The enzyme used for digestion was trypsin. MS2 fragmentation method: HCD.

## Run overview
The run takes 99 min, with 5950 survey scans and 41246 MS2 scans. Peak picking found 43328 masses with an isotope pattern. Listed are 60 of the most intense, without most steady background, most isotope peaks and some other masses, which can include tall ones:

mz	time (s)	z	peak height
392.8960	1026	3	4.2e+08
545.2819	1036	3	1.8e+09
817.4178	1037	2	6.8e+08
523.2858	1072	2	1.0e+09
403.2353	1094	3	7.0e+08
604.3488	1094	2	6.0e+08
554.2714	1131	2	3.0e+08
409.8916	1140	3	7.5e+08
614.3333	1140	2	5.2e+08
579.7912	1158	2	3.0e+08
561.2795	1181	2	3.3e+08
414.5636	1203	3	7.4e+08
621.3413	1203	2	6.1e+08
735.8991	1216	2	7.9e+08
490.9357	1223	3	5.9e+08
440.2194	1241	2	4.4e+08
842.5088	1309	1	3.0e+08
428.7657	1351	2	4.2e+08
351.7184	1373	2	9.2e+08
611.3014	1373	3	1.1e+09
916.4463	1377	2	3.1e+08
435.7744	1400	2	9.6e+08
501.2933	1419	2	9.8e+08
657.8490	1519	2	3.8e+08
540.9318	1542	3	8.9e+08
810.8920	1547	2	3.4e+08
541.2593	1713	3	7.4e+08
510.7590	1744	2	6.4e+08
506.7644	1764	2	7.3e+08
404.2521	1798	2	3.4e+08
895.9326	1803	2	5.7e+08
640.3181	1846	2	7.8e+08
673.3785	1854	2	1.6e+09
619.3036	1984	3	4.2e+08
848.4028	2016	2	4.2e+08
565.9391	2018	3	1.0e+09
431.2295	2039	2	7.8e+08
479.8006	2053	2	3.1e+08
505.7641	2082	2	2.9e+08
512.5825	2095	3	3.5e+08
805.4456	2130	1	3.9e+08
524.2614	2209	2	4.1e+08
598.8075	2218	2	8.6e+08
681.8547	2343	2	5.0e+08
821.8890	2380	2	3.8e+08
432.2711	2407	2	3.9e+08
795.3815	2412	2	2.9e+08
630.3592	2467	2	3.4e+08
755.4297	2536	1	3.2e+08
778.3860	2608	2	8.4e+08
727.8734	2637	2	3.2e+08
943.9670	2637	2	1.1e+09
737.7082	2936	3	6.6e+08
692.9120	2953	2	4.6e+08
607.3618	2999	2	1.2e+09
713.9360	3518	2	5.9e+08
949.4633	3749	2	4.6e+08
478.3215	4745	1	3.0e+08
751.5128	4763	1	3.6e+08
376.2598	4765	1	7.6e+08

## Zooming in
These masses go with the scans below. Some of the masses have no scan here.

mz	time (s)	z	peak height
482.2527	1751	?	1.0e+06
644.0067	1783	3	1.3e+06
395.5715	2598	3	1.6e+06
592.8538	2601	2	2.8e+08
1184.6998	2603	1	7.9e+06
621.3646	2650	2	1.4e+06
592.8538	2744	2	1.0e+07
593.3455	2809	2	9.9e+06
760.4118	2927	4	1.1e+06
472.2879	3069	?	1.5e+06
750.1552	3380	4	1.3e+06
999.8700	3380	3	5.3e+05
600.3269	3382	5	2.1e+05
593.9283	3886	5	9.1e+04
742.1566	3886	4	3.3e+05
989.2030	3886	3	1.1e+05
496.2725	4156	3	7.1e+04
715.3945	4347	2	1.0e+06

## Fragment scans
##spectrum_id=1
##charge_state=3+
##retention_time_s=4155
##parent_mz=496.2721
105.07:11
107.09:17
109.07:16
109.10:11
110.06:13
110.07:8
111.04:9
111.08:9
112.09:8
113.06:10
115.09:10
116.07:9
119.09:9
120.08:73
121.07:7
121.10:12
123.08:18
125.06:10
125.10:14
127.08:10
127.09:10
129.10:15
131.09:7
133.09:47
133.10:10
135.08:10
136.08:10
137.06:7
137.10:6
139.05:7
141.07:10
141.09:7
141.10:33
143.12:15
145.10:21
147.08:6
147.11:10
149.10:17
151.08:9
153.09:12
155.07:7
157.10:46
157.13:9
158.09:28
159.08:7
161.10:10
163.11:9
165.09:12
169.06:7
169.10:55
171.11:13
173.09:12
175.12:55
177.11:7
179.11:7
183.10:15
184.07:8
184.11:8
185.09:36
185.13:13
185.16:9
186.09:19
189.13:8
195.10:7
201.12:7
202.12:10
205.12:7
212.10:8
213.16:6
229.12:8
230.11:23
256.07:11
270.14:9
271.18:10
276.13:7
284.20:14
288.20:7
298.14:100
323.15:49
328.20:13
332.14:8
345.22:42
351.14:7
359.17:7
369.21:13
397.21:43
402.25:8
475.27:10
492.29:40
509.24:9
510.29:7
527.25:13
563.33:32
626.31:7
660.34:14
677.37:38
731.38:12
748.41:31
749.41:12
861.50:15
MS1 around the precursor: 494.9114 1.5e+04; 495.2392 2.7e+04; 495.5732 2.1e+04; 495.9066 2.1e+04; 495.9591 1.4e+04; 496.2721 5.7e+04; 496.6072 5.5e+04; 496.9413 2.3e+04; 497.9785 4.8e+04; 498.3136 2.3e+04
Best candidate: [Carbamidomethyl]-ATPAEVLANAFGLR
Est. probability: 65%
Other contenders: ATPAE[Carbamidomethyl]VLANAFGLR, 5%; other, 30%
The fragments leave the site open.
Assigned peaks for the first candidate:
- 112.09: immonium R-17
- 120.08: immonium F
- 158.09: y1-17
- 175.12: y1
- 202.12: a2
- 212.10: b2-18
- 230.11: b2
- 270.14: internal-TPA
- 271.18: y2-17
- 276.13: internal-AFG
- 284.20: internal-VLA
- 288.20: y2
- 298.14: internal-PAE
- 328.20: y3-17
- 345.22: y3
- 397.21: internal-PAEV
- 475.27: y4-17
- 492.29: y4
- 509.24: b5-18
- 510.29: internal-PAEVL
- 527.25: b5
- 563.33: y5
- 626.31: b6
- 660.34: y6-17
- 677.37: y6
- 731.38: y7-17
- 748.41: y7
- 861.50: y8

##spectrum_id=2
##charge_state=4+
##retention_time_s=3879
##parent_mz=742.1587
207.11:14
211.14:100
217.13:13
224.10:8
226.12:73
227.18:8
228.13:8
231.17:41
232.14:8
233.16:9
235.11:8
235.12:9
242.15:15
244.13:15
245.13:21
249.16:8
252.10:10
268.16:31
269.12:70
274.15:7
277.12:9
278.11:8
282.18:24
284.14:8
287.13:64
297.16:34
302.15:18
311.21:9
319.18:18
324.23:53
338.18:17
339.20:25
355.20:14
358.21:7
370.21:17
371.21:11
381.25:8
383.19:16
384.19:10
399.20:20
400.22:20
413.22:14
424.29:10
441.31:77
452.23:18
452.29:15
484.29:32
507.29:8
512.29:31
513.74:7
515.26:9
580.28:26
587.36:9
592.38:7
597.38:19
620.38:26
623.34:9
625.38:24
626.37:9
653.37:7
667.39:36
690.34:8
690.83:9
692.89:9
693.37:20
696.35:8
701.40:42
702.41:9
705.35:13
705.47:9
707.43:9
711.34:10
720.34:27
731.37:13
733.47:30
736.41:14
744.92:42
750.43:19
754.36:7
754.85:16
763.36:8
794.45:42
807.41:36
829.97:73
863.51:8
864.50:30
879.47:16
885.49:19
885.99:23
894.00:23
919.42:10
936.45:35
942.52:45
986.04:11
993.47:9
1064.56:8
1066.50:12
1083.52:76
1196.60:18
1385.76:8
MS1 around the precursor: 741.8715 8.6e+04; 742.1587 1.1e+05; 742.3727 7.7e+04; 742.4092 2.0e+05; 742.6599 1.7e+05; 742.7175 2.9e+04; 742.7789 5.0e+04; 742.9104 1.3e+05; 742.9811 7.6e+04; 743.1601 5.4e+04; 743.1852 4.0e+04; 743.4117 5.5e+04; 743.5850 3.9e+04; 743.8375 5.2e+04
Best candidate: LPLGAPALMMSPQAVSPGLVRPDLLHER
Est. probability: 99%
Other contenders: none
Assigned peaks:
- 211.14: b2
- 226.12: internal-GAP
- 242.15: internal-LGA
- 268.16: internal-PLG
- 282.18: internal-PAL
- 287.13: y2-17
- 297.16: internal-PQA
- 324.23: b3
- 339.20: internal-PLGA
- 355.20: internal-AVSP
- 381.25: b4
- 384.19: internal-SPQA
- 413.22: internal-PALM
- 424.29: a5
- 452.29: b5
- 507.29: internal-PLGAPA
- 592.38: a7
- 620.38: b7
- 667.39: y5
- 692.89: y12-17^2
- 701.40: y12^2
- 736.41: y13-17^2
- 744.92: y13^2
- 794.45: y14^2
- 829.97: y15^2
- 864.50: b9
- 879.47: y7
- 885.49: y16-17^2
- 894.00: y16^2
- 942.52: y17^2
- 986.04: y18^2
- 1064.56: b11-18

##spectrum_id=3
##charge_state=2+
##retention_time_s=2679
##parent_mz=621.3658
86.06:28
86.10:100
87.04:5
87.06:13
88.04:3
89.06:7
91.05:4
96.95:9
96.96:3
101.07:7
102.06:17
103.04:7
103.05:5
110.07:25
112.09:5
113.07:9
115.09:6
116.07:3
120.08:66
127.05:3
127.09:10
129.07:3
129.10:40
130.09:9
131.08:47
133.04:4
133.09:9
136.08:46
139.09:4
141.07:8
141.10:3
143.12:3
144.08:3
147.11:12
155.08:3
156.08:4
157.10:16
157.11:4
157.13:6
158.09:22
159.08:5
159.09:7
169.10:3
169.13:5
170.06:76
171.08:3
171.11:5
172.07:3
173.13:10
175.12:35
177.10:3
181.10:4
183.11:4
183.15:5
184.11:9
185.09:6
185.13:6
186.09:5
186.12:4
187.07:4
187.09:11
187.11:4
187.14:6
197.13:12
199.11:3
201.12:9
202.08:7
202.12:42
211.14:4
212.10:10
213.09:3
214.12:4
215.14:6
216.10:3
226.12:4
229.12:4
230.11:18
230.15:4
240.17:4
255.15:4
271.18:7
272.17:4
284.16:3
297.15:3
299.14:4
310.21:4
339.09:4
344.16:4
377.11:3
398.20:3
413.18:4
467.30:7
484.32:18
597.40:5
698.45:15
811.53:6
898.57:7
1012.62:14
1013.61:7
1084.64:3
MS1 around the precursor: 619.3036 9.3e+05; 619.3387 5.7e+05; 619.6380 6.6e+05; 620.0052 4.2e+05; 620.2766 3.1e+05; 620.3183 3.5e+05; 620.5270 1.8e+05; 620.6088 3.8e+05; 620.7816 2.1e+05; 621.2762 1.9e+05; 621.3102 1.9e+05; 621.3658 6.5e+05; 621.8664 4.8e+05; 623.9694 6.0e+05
Best candidate: [Carbamidomethyl]-TANSLTLPVLR
Est. probability: 85%
Other contenders: other, 15%
Assigned peaks:
- 86.10: immonium L/I
- 87.06: immonium N
- 112.09: immonium R-17
- 131.08: a1
- 157.11: y1-18
- 158.09: y1-17
- 159.08: b1
- 175.12: y1
- 202.12: a2
- 212.10: b2-18
- 230.11: b2
- 271.18: y2-17
- 310.21: internal-LPV
- 344.16: b3
- 413.18: b4-18
- 467.30: y4-17
- 484.32: y4
- 597.40: y5
- 698.45: y6
- 811.53: y7
- 898.57: y8
- 1012.62: y9

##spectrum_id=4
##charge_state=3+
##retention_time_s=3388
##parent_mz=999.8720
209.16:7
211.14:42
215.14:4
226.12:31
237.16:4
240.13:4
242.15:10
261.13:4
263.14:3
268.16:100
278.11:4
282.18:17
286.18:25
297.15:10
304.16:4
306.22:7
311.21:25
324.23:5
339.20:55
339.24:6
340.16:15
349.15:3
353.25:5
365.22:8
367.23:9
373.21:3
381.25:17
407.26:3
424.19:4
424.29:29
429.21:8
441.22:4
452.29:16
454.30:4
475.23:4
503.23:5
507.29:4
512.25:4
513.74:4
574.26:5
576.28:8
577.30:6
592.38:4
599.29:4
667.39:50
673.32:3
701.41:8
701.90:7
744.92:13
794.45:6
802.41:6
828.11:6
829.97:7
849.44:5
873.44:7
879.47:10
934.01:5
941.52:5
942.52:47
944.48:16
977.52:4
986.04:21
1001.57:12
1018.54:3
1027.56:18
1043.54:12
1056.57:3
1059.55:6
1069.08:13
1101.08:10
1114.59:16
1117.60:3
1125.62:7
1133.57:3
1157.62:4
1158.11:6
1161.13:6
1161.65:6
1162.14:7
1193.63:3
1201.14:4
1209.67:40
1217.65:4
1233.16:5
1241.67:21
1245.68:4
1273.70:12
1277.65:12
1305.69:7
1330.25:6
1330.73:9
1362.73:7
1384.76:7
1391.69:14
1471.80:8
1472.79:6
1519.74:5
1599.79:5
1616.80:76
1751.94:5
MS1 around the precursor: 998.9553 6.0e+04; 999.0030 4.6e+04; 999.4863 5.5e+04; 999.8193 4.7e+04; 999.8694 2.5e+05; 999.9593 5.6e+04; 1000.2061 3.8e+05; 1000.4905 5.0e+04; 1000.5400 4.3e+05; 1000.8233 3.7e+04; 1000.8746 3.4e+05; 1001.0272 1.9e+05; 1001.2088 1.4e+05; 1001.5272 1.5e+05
Compared with scan 2, the neutral mass is about 31.99 Da heavier. Recurring here: scan 2's y5, y7, y12^2, y13^2, y14^2, y15^2, y17^2 and y18^2.
Best candidate: LPLGAPALM[Oxidation]M[Oxidation]SPQAVSPGLVRPDLLHER
Est. probability: 99%
Other contenders: none
Assigned peaks:
- 211.14: b2
- 226.12: internal-GAP
- 240.13: internal-APA
- 242.15: internal-LGA
- 268.16: internal-PLG
- 282.18: internal-PAL
- 297.15: internal-PQA
- 304.16: y2
- 306.22: b3-18
- 324.23: b3
- 339.20: internal-PLGA
- 353.25: a4
- 367.23: internal-PGLV
- 381.25: b4
- 424.19: y3-17
- 424.29: a5
- 429.21: internal-PALM[Oxidation]
- 441.22: y3
- 452.29: b5
- 507.29: internal-PLGAPA
- 667.39: y5
- 701.41: y12^2
- 744.92: y13^2
- 794.45: y14^2
- 829.97: y15^2
- 879.47: y7
- 934.01: y17-17^2
- 942.52: y17^2
- 977.52: y18-17^2
- 986.04: y18^2
- 1018.54: y8-17
- 1027.56: y19-64^2
- 1059.55: y19^2
- 1117.60: y9-17
- 1384.76: y12-17
- 1471.80: y13-17

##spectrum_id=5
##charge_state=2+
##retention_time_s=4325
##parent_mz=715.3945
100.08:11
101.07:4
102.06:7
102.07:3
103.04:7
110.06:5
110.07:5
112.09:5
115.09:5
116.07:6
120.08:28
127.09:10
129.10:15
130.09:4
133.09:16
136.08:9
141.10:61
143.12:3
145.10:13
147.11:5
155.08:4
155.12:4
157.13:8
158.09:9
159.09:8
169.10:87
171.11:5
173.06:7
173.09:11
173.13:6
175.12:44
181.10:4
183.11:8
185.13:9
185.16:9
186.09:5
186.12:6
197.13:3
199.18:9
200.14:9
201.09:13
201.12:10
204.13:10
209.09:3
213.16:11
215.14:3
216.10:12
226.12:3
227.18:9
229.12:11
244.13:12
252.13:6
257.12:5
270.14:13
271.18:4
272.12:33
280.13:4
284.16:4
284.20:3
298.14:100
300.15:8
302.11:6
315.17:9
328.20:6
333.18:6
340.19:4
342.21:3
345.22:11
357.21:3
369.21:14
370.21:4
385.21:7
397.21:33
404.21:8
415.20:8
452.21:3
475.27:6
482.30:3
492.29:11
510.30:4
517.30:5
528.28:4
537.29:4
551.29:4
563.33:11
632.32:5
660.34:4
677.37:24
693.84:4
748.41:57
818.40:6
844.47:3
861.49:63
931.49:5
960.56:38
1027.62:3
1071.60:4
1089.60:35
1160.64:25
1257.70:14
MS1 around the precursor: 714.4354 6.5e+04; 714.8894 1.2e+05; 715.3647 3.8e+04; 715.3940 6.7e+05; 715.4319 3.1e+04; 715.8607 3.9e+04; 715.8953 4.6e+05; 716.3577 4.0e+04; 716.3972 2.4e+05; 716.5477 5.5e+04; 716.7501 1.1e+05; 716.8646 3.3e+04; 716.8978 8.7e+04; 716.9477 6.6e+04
Best candidate: ATPAEVLANAFGLR
Est. probability: 99%
Other contenders: none
Assigned peaks:
- 102.06: immonium E
- 112.09: immonium R-17
- 120.08: immonium F
- 145.10: a2
- 155.08: b2-18
- 158.09: y1-17
- 173.09: b2
- 175.12: y1
- 252.13: b3-18
- 257.12: internal-ANA
- 270.14: b3
- 271.18: y2-17
- 280.13: internal-PAE-18
- 284.20: internal-VLA
- 298.14: internal-PAE
- 328.20: y3-17
- 345.22: y3
- 397.21: internal-PAEV
- 452.21: b5-18
- 475.27: y4-17
- 492.29: y4
- 510.30: internal-PAEVL
- 551.29: b6-18
- 563.33: y5
- 660.34: y6-17
- 677.37: y6
- 748.41: y7
- 844.47: y8-17
- 861.49: y8
- 960.56: y9
- 1071.60: y10-18
- 1089.60: y10
- 1160.64: y11
- 1257.70: y12

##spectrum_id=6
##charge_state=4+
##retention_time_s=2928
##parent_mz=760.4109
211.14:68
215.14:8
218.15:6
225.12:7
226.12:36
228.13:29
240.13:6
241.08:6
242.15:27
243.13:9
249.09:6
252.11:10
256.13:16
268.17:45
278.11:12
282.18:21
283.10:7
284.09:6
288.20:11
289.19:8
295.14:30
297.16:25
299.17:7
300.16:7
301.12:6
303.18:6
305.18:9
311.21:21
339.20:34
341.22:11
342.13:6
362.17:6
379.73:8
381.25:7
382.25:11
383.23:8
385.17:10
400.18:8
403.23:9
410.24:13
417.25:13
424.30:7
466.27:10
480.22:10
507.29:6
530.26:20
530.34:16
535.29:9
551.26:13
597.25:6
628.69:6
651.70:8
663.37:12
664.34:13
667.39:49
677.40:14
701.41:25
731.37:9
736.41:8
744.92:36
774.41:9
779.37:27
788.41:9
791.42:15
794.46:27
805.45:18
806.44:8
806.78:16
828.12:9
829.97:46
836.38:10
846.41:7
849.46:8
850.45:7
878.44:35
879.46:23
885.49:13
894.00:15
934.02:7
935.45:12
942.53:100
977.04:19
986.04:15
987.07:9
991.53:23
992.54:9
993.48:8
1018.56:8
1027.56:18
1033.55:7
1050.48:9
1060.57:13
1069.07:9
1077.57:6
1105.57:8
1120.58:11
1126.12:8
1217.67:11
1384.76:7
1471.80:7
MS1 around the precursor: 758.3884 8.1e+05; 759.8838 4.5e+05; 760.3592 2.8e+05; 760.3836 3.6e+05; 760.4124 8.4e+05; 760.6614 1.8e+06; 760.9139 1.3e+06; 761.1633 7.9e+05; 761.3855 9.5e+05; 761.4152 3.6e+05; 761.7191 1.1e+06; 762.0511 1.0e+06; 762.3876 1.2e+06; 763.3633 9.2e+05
Best candidate: unidentified

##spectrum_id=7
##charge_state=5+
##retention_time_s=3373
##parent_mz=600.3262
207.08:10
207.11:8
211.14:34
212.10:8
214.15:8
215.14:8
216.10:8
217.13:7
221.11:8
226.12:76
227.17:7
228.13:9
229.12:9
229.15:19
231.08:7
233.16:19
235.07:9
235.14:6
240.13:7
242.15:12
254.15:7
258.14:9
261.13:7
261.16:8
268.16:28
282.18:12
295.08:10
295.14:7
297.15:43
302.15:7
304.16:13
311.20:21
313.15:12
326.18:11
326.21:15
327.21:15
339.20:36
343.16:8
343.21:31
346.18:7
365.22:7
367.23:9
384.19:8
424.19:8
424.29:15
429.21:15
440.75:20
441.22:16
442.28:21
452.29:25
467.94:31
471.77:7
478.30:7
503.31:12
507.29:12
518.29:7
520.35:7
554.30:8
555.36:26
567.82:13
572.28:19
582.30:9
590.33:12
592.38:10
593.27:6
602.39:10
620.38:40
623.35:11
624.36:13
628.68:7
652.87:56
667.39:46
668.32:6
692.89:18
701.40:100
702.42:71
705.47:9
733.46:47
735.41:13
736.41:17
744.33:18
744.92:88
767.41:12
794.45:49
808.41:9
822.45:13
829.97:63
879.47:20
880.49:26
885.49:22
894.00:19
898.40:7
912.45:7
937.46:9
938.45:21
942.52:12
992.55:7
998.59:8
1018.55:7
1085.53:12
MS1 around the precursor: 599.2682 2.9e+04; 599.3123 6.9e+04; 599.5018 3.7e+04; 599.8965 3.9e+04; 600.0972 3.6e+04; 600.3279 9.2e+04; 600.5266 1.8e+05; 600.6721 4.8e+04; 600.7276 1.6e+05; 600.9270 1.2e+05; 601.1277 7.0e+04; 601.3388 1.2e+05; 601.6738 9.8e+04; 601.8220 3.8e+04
Same neutral mass as scan 4, in a different charge state and at about the same time. Recurring here: that scan's y3, y5, y7, y12^2, y13^2, y14^2, y15^2 and y17^2.
Best candidate: LPLGAPALM[Oxidation]M[Oxidation]SPQAVSPGLVRPDLLHER
Est. probability: 99%
Other contenders: none
Assigned peaks:
- 207.08: internal-M[Oxidation]S-28
- 211.14: b2
- 221.11: y3^2
- 226.12: internal-PQ
- 227.17: internal-LL
- 229.12: internal-DL
- 235.07: internal-M[Oxidation]S
- 240.13: internal-APA
- 242.15: internal-LGA
- 258.14: internal-AVS
- 261.13: internal-LM[Oxidation]
- 268.16: internal-PLG
- 282.18: internal-PAL
- 295.08: internal-M[Oxidation]M[Oxidation]
- 295.14: internal-SPQ-18
- 297.15: internal-PQA
- 304.16: y2
- 313.15: internal-SPQ
- 339.20: internal-PLGA
- 367.23: internal-PGLV
- 424.19: y3-17
- 424.29: a5
- 429.21: internal-PALM[Oxidation]
- 441.22: y3
- 452.29: b5
- 467.94: y12^3
- 507.29: internal-PLGAPA
- 518.29: y8^2
- 554.30: y4
- 567.82: y9^2
- 592.38: a7
- 620.38: b7
- 624.36: y10^2
- 628.68: y17^3
- 652.87: y11^2
- 667.39: y5
- 692.89: y12-17^2
- 701.40: y12^2
- 705.47: a8
- 733.46: b8
- 736.41: y13-17^2
- 744.92: y13^2
- 794.45: y14^2
- 829.97: y15^2
- 879.47: y7
- 880.49: b9
- 885.49: y16-17^2
- 894.00: y16^2
- 942.52: y17^2
- 1018.55: y8-17

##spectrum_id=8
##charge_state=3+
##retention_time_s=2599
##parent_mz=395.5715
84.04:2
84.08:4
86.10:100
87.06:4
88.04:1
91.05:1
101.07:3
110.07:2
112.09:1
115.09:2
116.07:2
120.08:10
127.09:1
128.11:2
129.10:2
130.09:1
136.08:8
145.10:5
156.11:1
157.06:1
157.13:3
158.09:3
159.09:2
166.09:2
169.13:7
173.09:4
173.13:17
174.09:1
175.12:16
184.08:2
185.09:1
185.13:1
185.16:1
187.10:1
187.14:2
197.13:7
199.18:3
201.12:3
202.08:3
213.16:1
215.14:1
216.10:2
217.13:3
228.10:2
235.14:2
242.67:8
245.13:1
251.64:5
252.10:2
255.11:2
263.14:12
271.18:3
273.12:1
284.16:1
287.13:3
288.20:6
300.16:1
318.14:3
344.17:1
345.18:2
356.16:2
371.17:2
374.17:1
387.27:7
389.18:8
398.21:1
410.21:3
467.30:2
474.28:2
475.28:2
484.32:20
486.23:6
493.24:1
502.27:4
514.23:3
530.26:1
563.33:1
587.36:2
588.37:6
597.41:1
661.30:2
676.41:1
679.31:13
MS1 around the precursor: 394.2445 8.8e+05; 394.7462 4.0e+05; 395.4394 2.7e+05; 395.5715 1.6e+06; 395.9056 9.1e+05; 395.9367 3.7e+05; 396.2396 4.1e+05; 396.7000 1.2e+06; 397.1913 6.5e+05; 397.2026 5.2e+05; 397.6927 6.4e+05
Compared with scan 3, the neutral mass is about 57.02 Da lighter. Shared peaks include scan 3's y1, y4 and y5. Moved by the same mass: scan 3's b2 to 173.09, b3 to 287.13.
Best candidate: TANSLTLPVLR
Est. probability: 99%
Other contenders: none
Assigned peaks:
- 86.10: immonium L/I
- 87.06: immonium N
- 112.09: immonium R-17
- 145.10: a2
- 158.09: y1-17
- 169.13: internal-PV-28
- 173.09: b2
- 173.13: internal-SL-28
- 174.09: internal-NS-28
- 175.12: y1
- 185.16: internal-VL-28
- 187.14: internal-LT-28
- 197.13: internal-PV
- 201.12: internal-SL
- 202.08: internal-NS
- 213.16: internal-VL
- 215.14: internal-LT
- 242.67: y4^2
- 255.11: internal-ANS-18
- 271.18: y2-17
- 273.12: internal-ANS
- 287.13: b3
- 288.20: y2
- 356.16: b4-18
- 387.27: y3
- 467.30: y4-17
- 484.32: y4
- 597.41: y5

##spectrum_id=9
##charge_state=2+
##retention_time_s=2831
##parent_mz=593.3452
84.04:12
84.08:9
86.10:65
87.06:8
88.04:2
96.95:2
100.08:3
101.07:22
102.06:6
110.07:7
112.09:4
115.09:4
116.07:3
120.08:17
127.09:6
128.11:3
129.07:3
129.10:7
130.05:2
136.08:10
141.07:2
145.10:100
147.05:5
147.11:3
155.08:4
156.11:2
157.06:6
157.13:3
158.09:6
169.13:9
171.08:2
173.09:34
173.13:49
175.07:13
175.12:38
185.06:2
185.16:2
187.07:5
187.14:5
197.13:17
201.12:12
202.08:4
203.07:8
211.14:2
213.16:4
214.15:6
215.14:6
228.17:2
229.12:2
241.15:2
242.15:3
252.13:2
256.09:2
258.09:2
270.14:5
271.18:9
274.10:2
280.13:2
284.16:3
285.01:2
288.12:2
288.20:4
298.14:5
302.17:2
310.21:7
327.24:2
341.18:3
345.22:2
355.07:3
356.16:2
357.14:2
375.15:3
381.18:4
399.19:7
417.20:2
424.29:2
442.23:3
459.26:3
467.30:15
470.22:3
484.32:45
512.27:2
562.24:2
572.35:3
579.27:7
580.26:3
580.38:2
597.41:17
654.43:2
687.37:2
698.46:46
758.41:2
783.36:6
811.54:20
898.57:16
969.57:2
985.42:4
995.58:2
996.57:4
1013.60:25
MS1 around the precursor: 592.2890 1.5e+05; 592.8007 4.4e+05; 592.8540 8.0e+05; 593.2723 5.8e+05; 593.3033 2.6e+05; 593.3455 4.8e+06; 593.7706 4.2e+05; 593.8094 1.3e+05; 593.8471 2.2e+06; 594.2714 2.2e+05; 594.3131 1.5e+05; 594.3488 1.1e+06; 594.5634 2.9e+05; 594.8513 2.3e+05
Compared with scan 8, this peptide measures about 0.98 Da heavier. The peaks in common include that scan's b2, y1, y2, y4 and y5. Moved by the same mass: scan 8's b3 to 288.12.
Best candidate: TAN[Deamidated]SLTLPVLR
Est. probability: 99%
Other contenders: none
Assigned peaks:
- 86.10: immonium L/I
- 112.09: immonium R-17
- 145.10: a2
- 155.08: b2-18
- 158.09: y1-17
- 169.13: internal-PV-28
- 173.09: b2
- 173.13: internal-SL-28
- 175.07: internal-N[Deamidated]S-28
- 175.12: y1
- 185.06: internal-N[Deamidated]S-18
- 185.16: internal-VL-28
- 187.07: internal-AN[Deamidated]
- 187.14: internal-LT-28
- 197.13: internal-PV
- 201.12: internal-SL
- 203.07: internal-N[Deamidated]S
- 211.14: internal-LP
- 213.16: internal-VL
- 215.14: internal-LT
- 256.09: internal-AN[Deamidated]S-18
- 271.18: y2-17
- 274.10: internal-AN[Deamidated]S
- 284.16: internal-SLT-18
- 288.12: b3
- 288.20: y2
- 302.17: internal-SLT
- 310.21: internal-LPV
- 357.14: b4-18
- 375.15: b4
- 417.20: internal-N[Deamidated]SLT
- 467.30: y4-17
- 470.22: b5-18
- 484.32: y4
- 580.38: y5-17
- 597.41: y5
- 698.46: y6
- 811.54: y7
- 898.57: y8
- 996.57: y9-17
- 1013.60: y9

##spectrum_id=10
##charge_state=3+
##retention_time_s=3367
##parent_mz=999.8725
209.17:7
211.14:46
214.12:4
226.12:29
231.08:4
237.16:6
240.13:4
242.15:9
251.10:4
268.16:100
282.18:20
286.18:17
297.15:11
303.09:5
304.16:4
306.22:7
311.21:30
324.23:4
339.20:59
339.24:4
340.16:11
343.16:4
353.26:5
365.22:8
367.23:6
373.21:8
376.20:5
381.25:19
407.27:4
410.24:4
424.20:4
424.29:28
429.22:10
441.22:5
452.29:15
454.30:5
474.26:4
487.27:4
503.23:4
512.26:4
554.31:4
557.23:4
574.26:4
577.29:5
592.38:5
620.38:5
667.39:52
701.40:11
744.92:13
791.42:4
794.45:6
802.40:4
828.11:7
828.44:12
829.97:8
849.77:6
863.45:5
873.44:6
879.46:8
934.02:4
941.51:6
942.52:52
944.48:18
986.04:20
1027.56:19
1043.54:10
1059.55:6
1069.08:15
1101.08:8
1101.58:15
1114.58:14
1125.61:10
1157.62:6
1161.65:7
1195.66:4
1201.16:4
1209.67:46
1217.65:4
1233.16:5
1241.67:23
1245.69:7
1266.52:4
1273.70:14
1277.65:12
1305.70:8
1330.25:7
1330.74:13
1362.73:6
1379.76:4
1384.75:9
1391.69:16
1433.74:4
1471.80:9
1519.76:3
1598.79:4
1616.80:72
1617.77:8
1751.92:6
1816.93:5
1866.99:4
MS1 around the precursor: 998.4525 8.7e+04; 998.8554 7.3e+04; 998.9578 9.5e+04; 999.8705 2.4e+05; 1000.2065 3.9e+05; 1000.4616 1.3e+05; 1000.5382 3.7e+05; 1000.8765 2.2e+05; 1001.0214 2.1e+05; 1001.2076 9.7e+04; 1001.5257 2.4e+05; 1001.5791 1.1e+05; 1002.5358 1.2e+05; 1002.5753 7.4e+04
Same neutral mass as scan 7, in a different charge state and at about the same time. The peaks in common include scan 7's y4, y5, y7, y12^2, y13^2, y14^2, y15^2 and y17^2.
Best candidate: LPLGAPALM[Oxidation]M[Oxidation]SPQAVSPGLVRPDLLHER
Est. probability: 99%
Other contenders: none
Assigned peaks:
- 211.14: b2
- 226.12: internal-GAP
- 240.13: internal-APA
- 242.15: internal-LGA
- 268.16: internal-PLG
- 282.18: internal-PAL
- 297.15: internal-PQA
- 304.16: y2
- 306.22: b3-18
- 324.23: b3
- 339.20: internal-PLGA
- 353.26: a4
- 367.23: internal-PGLV
- 381.25: b4
- 424.20: y3-17
- 424.29: a5
- 429.22: internal-PALM[Oxidation]
- 441.22: y3
- 452.29: b5
- 554.31: y4
- 592.38: a7
- 620.38: b7
- 667.39: y5
- 701.40: y12^2
- 744.92: y13^2
- 794.45: y14^2
- 829.97: y15^2
- 879.46: y7
- 934.02: y17-17^2
- 942.52: y17^2
- 986.04: y18^2
- 1027.56: y19-64^2
- 1059.55: y19^2
- 1384.75: y12-17
- 1471.80: y13-17

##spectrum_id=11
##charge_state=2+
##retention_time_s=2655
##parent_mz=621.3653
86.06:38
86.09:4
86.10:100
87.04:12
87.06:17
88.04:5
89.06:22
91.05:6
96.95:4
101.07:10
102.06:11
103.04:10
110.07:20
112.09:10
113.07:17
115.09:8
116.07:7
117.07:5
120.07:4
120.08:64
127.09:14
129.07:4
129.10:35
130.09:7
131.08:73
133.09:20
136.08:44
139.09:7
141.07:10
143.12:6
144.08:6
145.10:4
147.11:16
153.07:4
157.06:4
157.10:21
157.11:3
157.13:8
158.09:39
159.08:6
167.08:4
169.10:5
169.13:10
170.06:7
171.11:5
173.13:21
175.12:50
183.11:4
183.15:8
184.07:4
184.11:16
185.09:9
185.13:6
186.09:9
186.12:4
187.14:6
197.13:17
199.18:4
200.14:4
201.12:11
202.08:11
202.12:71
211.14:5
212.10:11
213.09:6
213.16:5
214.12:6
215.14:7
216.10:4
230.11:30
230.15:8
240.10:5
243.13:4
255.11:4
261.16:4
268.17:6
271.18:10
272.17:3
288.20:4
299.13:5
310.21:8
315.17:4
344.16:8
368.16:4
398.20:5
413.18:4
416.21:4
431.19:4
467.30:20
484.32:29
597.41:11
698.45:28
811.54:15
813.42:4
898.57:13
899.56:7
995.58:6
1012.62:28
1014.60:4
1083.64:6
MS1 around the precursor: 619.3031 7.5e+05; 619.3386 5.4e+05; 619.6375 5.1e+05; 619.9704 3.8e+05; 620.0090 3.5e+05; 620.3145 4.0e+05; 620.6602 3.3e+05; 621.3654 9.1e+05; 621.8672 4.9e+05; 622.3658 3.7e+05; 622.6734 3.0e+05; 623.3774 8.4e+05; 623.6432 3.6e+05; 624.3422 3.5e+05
Same precursor as scan 3 and at about the same time. The peaks in common include that scan's b3, y1, y4, y5, y6, y7, y8 and y9.
Best candidate: [Carbamidomethyl]-TANSLTLPVLR
Est. probability: 85%
Other contenders: other, 15%
Assigned peaks:
- 86.10: immonium L/I
- 87.06: immonium N
- 112.09: immonium R-17
- 131.08: a1
- 157.11: y1-18
- 158.09: y1-17
- 159.08: b1
- 169.13: internal-PV-28
- 173.13: internal-SL-28
- 175.12: y1
- 183.11: internal-SL-18
- 183.15: internal-LP-28
- 184.07: internal-NS-18
- 186.09: internal-AN
- 187.14: internal-LT-28
- 197.13: internal-PV
- 201.12: internal-SL
- 202.08: internal-NS
- 202.12: a2
- 211.14: internal-LP
- 212.10: b2-18
- 213.16: internal-VL
- 215.14: internal-LT
- 230.11: b2
- 271.18: y2-17
- 288.20: y2
- 310.21: internal-LPV
- 315.17: internal-NSL
- 344.16: b3
- 413.18: b4-18
- 416.21: internal-NSLT
- 431.19: b4
- 467.30: y4-17
- 484.32: y4
- 597.41: y5
- 698.45: y6
- 811.54: y7
- 898.57: y8
- 995.58: y9-17
- 1012.62: y9
- 1083.64: y10

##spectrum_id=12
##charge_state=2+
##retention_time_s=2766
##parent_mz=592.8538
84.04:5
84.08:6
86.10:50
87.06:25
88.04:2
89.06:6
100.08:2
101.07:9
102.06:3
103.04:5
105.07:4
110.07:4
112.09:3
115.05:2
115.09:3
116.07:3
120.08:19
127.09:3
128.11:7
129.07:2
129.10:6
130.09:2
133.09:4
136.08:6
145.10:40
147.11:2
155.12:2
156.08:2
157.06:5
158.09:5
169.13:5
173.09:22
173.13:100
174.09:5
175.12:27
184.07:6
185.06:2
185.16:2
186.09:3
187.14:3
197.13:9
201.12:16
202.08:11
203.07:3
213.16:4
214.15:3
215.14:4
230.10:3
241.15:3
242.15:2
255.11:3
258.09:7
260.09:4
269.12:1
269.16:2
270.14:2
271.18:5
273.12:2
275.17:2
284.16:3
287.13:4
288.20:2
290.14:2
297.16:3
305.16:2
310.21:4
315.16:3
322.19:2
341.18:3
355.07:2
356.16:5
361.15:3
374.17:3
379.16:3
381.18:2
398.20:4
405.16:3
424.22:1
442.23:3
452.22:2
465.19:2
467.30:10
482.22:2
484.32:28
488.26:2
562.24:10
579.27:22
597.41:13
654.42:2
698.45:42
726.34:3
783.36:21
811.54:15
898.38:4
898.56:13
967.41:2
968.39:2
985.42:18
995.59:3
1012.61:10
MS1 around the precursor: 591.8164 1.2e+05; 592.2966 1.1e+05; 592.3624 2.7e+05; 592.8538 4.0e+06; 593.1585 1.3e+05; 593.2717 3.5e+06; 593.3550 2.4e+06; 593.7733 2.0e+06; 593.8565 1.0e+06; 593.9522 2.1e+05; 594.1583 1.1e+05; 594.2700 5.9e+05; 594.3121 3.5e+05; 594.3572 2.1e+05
The same neutral mass as scan 8, at another charge, but 3 min later. Recurring here: scan 8's b2, b3, y1, y2, y4 and y5.
Best candidate: TANSLTLPVLR
Est. probability: 99%
Other contenders: none
Assigned peaks:
- 86.10: immonium L/I
- 87.06: immonium N
- 112.09: immonium R-17
- 145.10: a2
- 158.09: y1-17
- 173.09: b2
- 175.12: y1
- 255.11: internal-ANS-18
- 269.12: b3-18
- 271.18: y2-17
- 273.12: internal-ANS
- 287.13: b3
- 288.20: y2
- 297.16: internal-NSL-18
- 310.21: internal-LPV
- 315.16: internal-NSL
- 356.16: b4-18
- 374.17: b4
- 467.30: y4-17
- 484.32: y4
- 597.41: y5
- 698.45: y6
- 811.54: y7
- 995.59: y9-17
- 1012.61: y9

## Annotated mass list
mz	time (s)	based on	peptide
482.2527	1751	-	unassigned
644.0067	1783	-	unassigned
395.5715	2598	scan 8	TANSLTLPVLR
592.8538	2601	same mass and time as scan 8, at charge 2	TANSLTLPVLR
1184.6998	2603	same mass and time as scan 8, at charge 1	TANSLTLPVLR
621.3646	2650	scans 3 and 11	[Carbamidomethyl]-TANSLTLPVLR
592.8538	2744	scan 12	TANSLTLPVLR
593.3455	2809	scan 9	TAN[Deamidated]SLTLPVLR
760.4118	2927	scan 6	unassigned
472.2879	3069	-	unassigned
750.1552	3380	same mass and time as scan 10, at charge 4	LPLGAPALM[Oxidation]M[Oxidation]SPQAVSPGLVRPDLLHER
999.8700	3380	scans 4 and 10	LPLGAPALM[Oxidation]M[Oxidation]SPQAVSPGLVRPDLLHER
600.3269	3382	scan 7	LPLGAPALM[Oxidation]M[Oxidation]SPQAVSPGLVRPDLLHER
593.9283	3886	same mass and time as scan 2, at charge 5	LPLGAPALMMSPQAVSPGLVRPDLLHER
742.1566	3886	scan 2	LPLGAPALMMSPQAVSPGLVRPDLLHER
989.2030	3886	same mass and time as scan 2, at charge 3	LPLGAPALMMSPQAVSPGLVRPDLLHER
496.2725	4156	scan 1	[Carbamidomethyl]-ATPAEVLANAFGLR (uncertain)
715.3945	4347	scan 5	ATPAEVLANAFGLR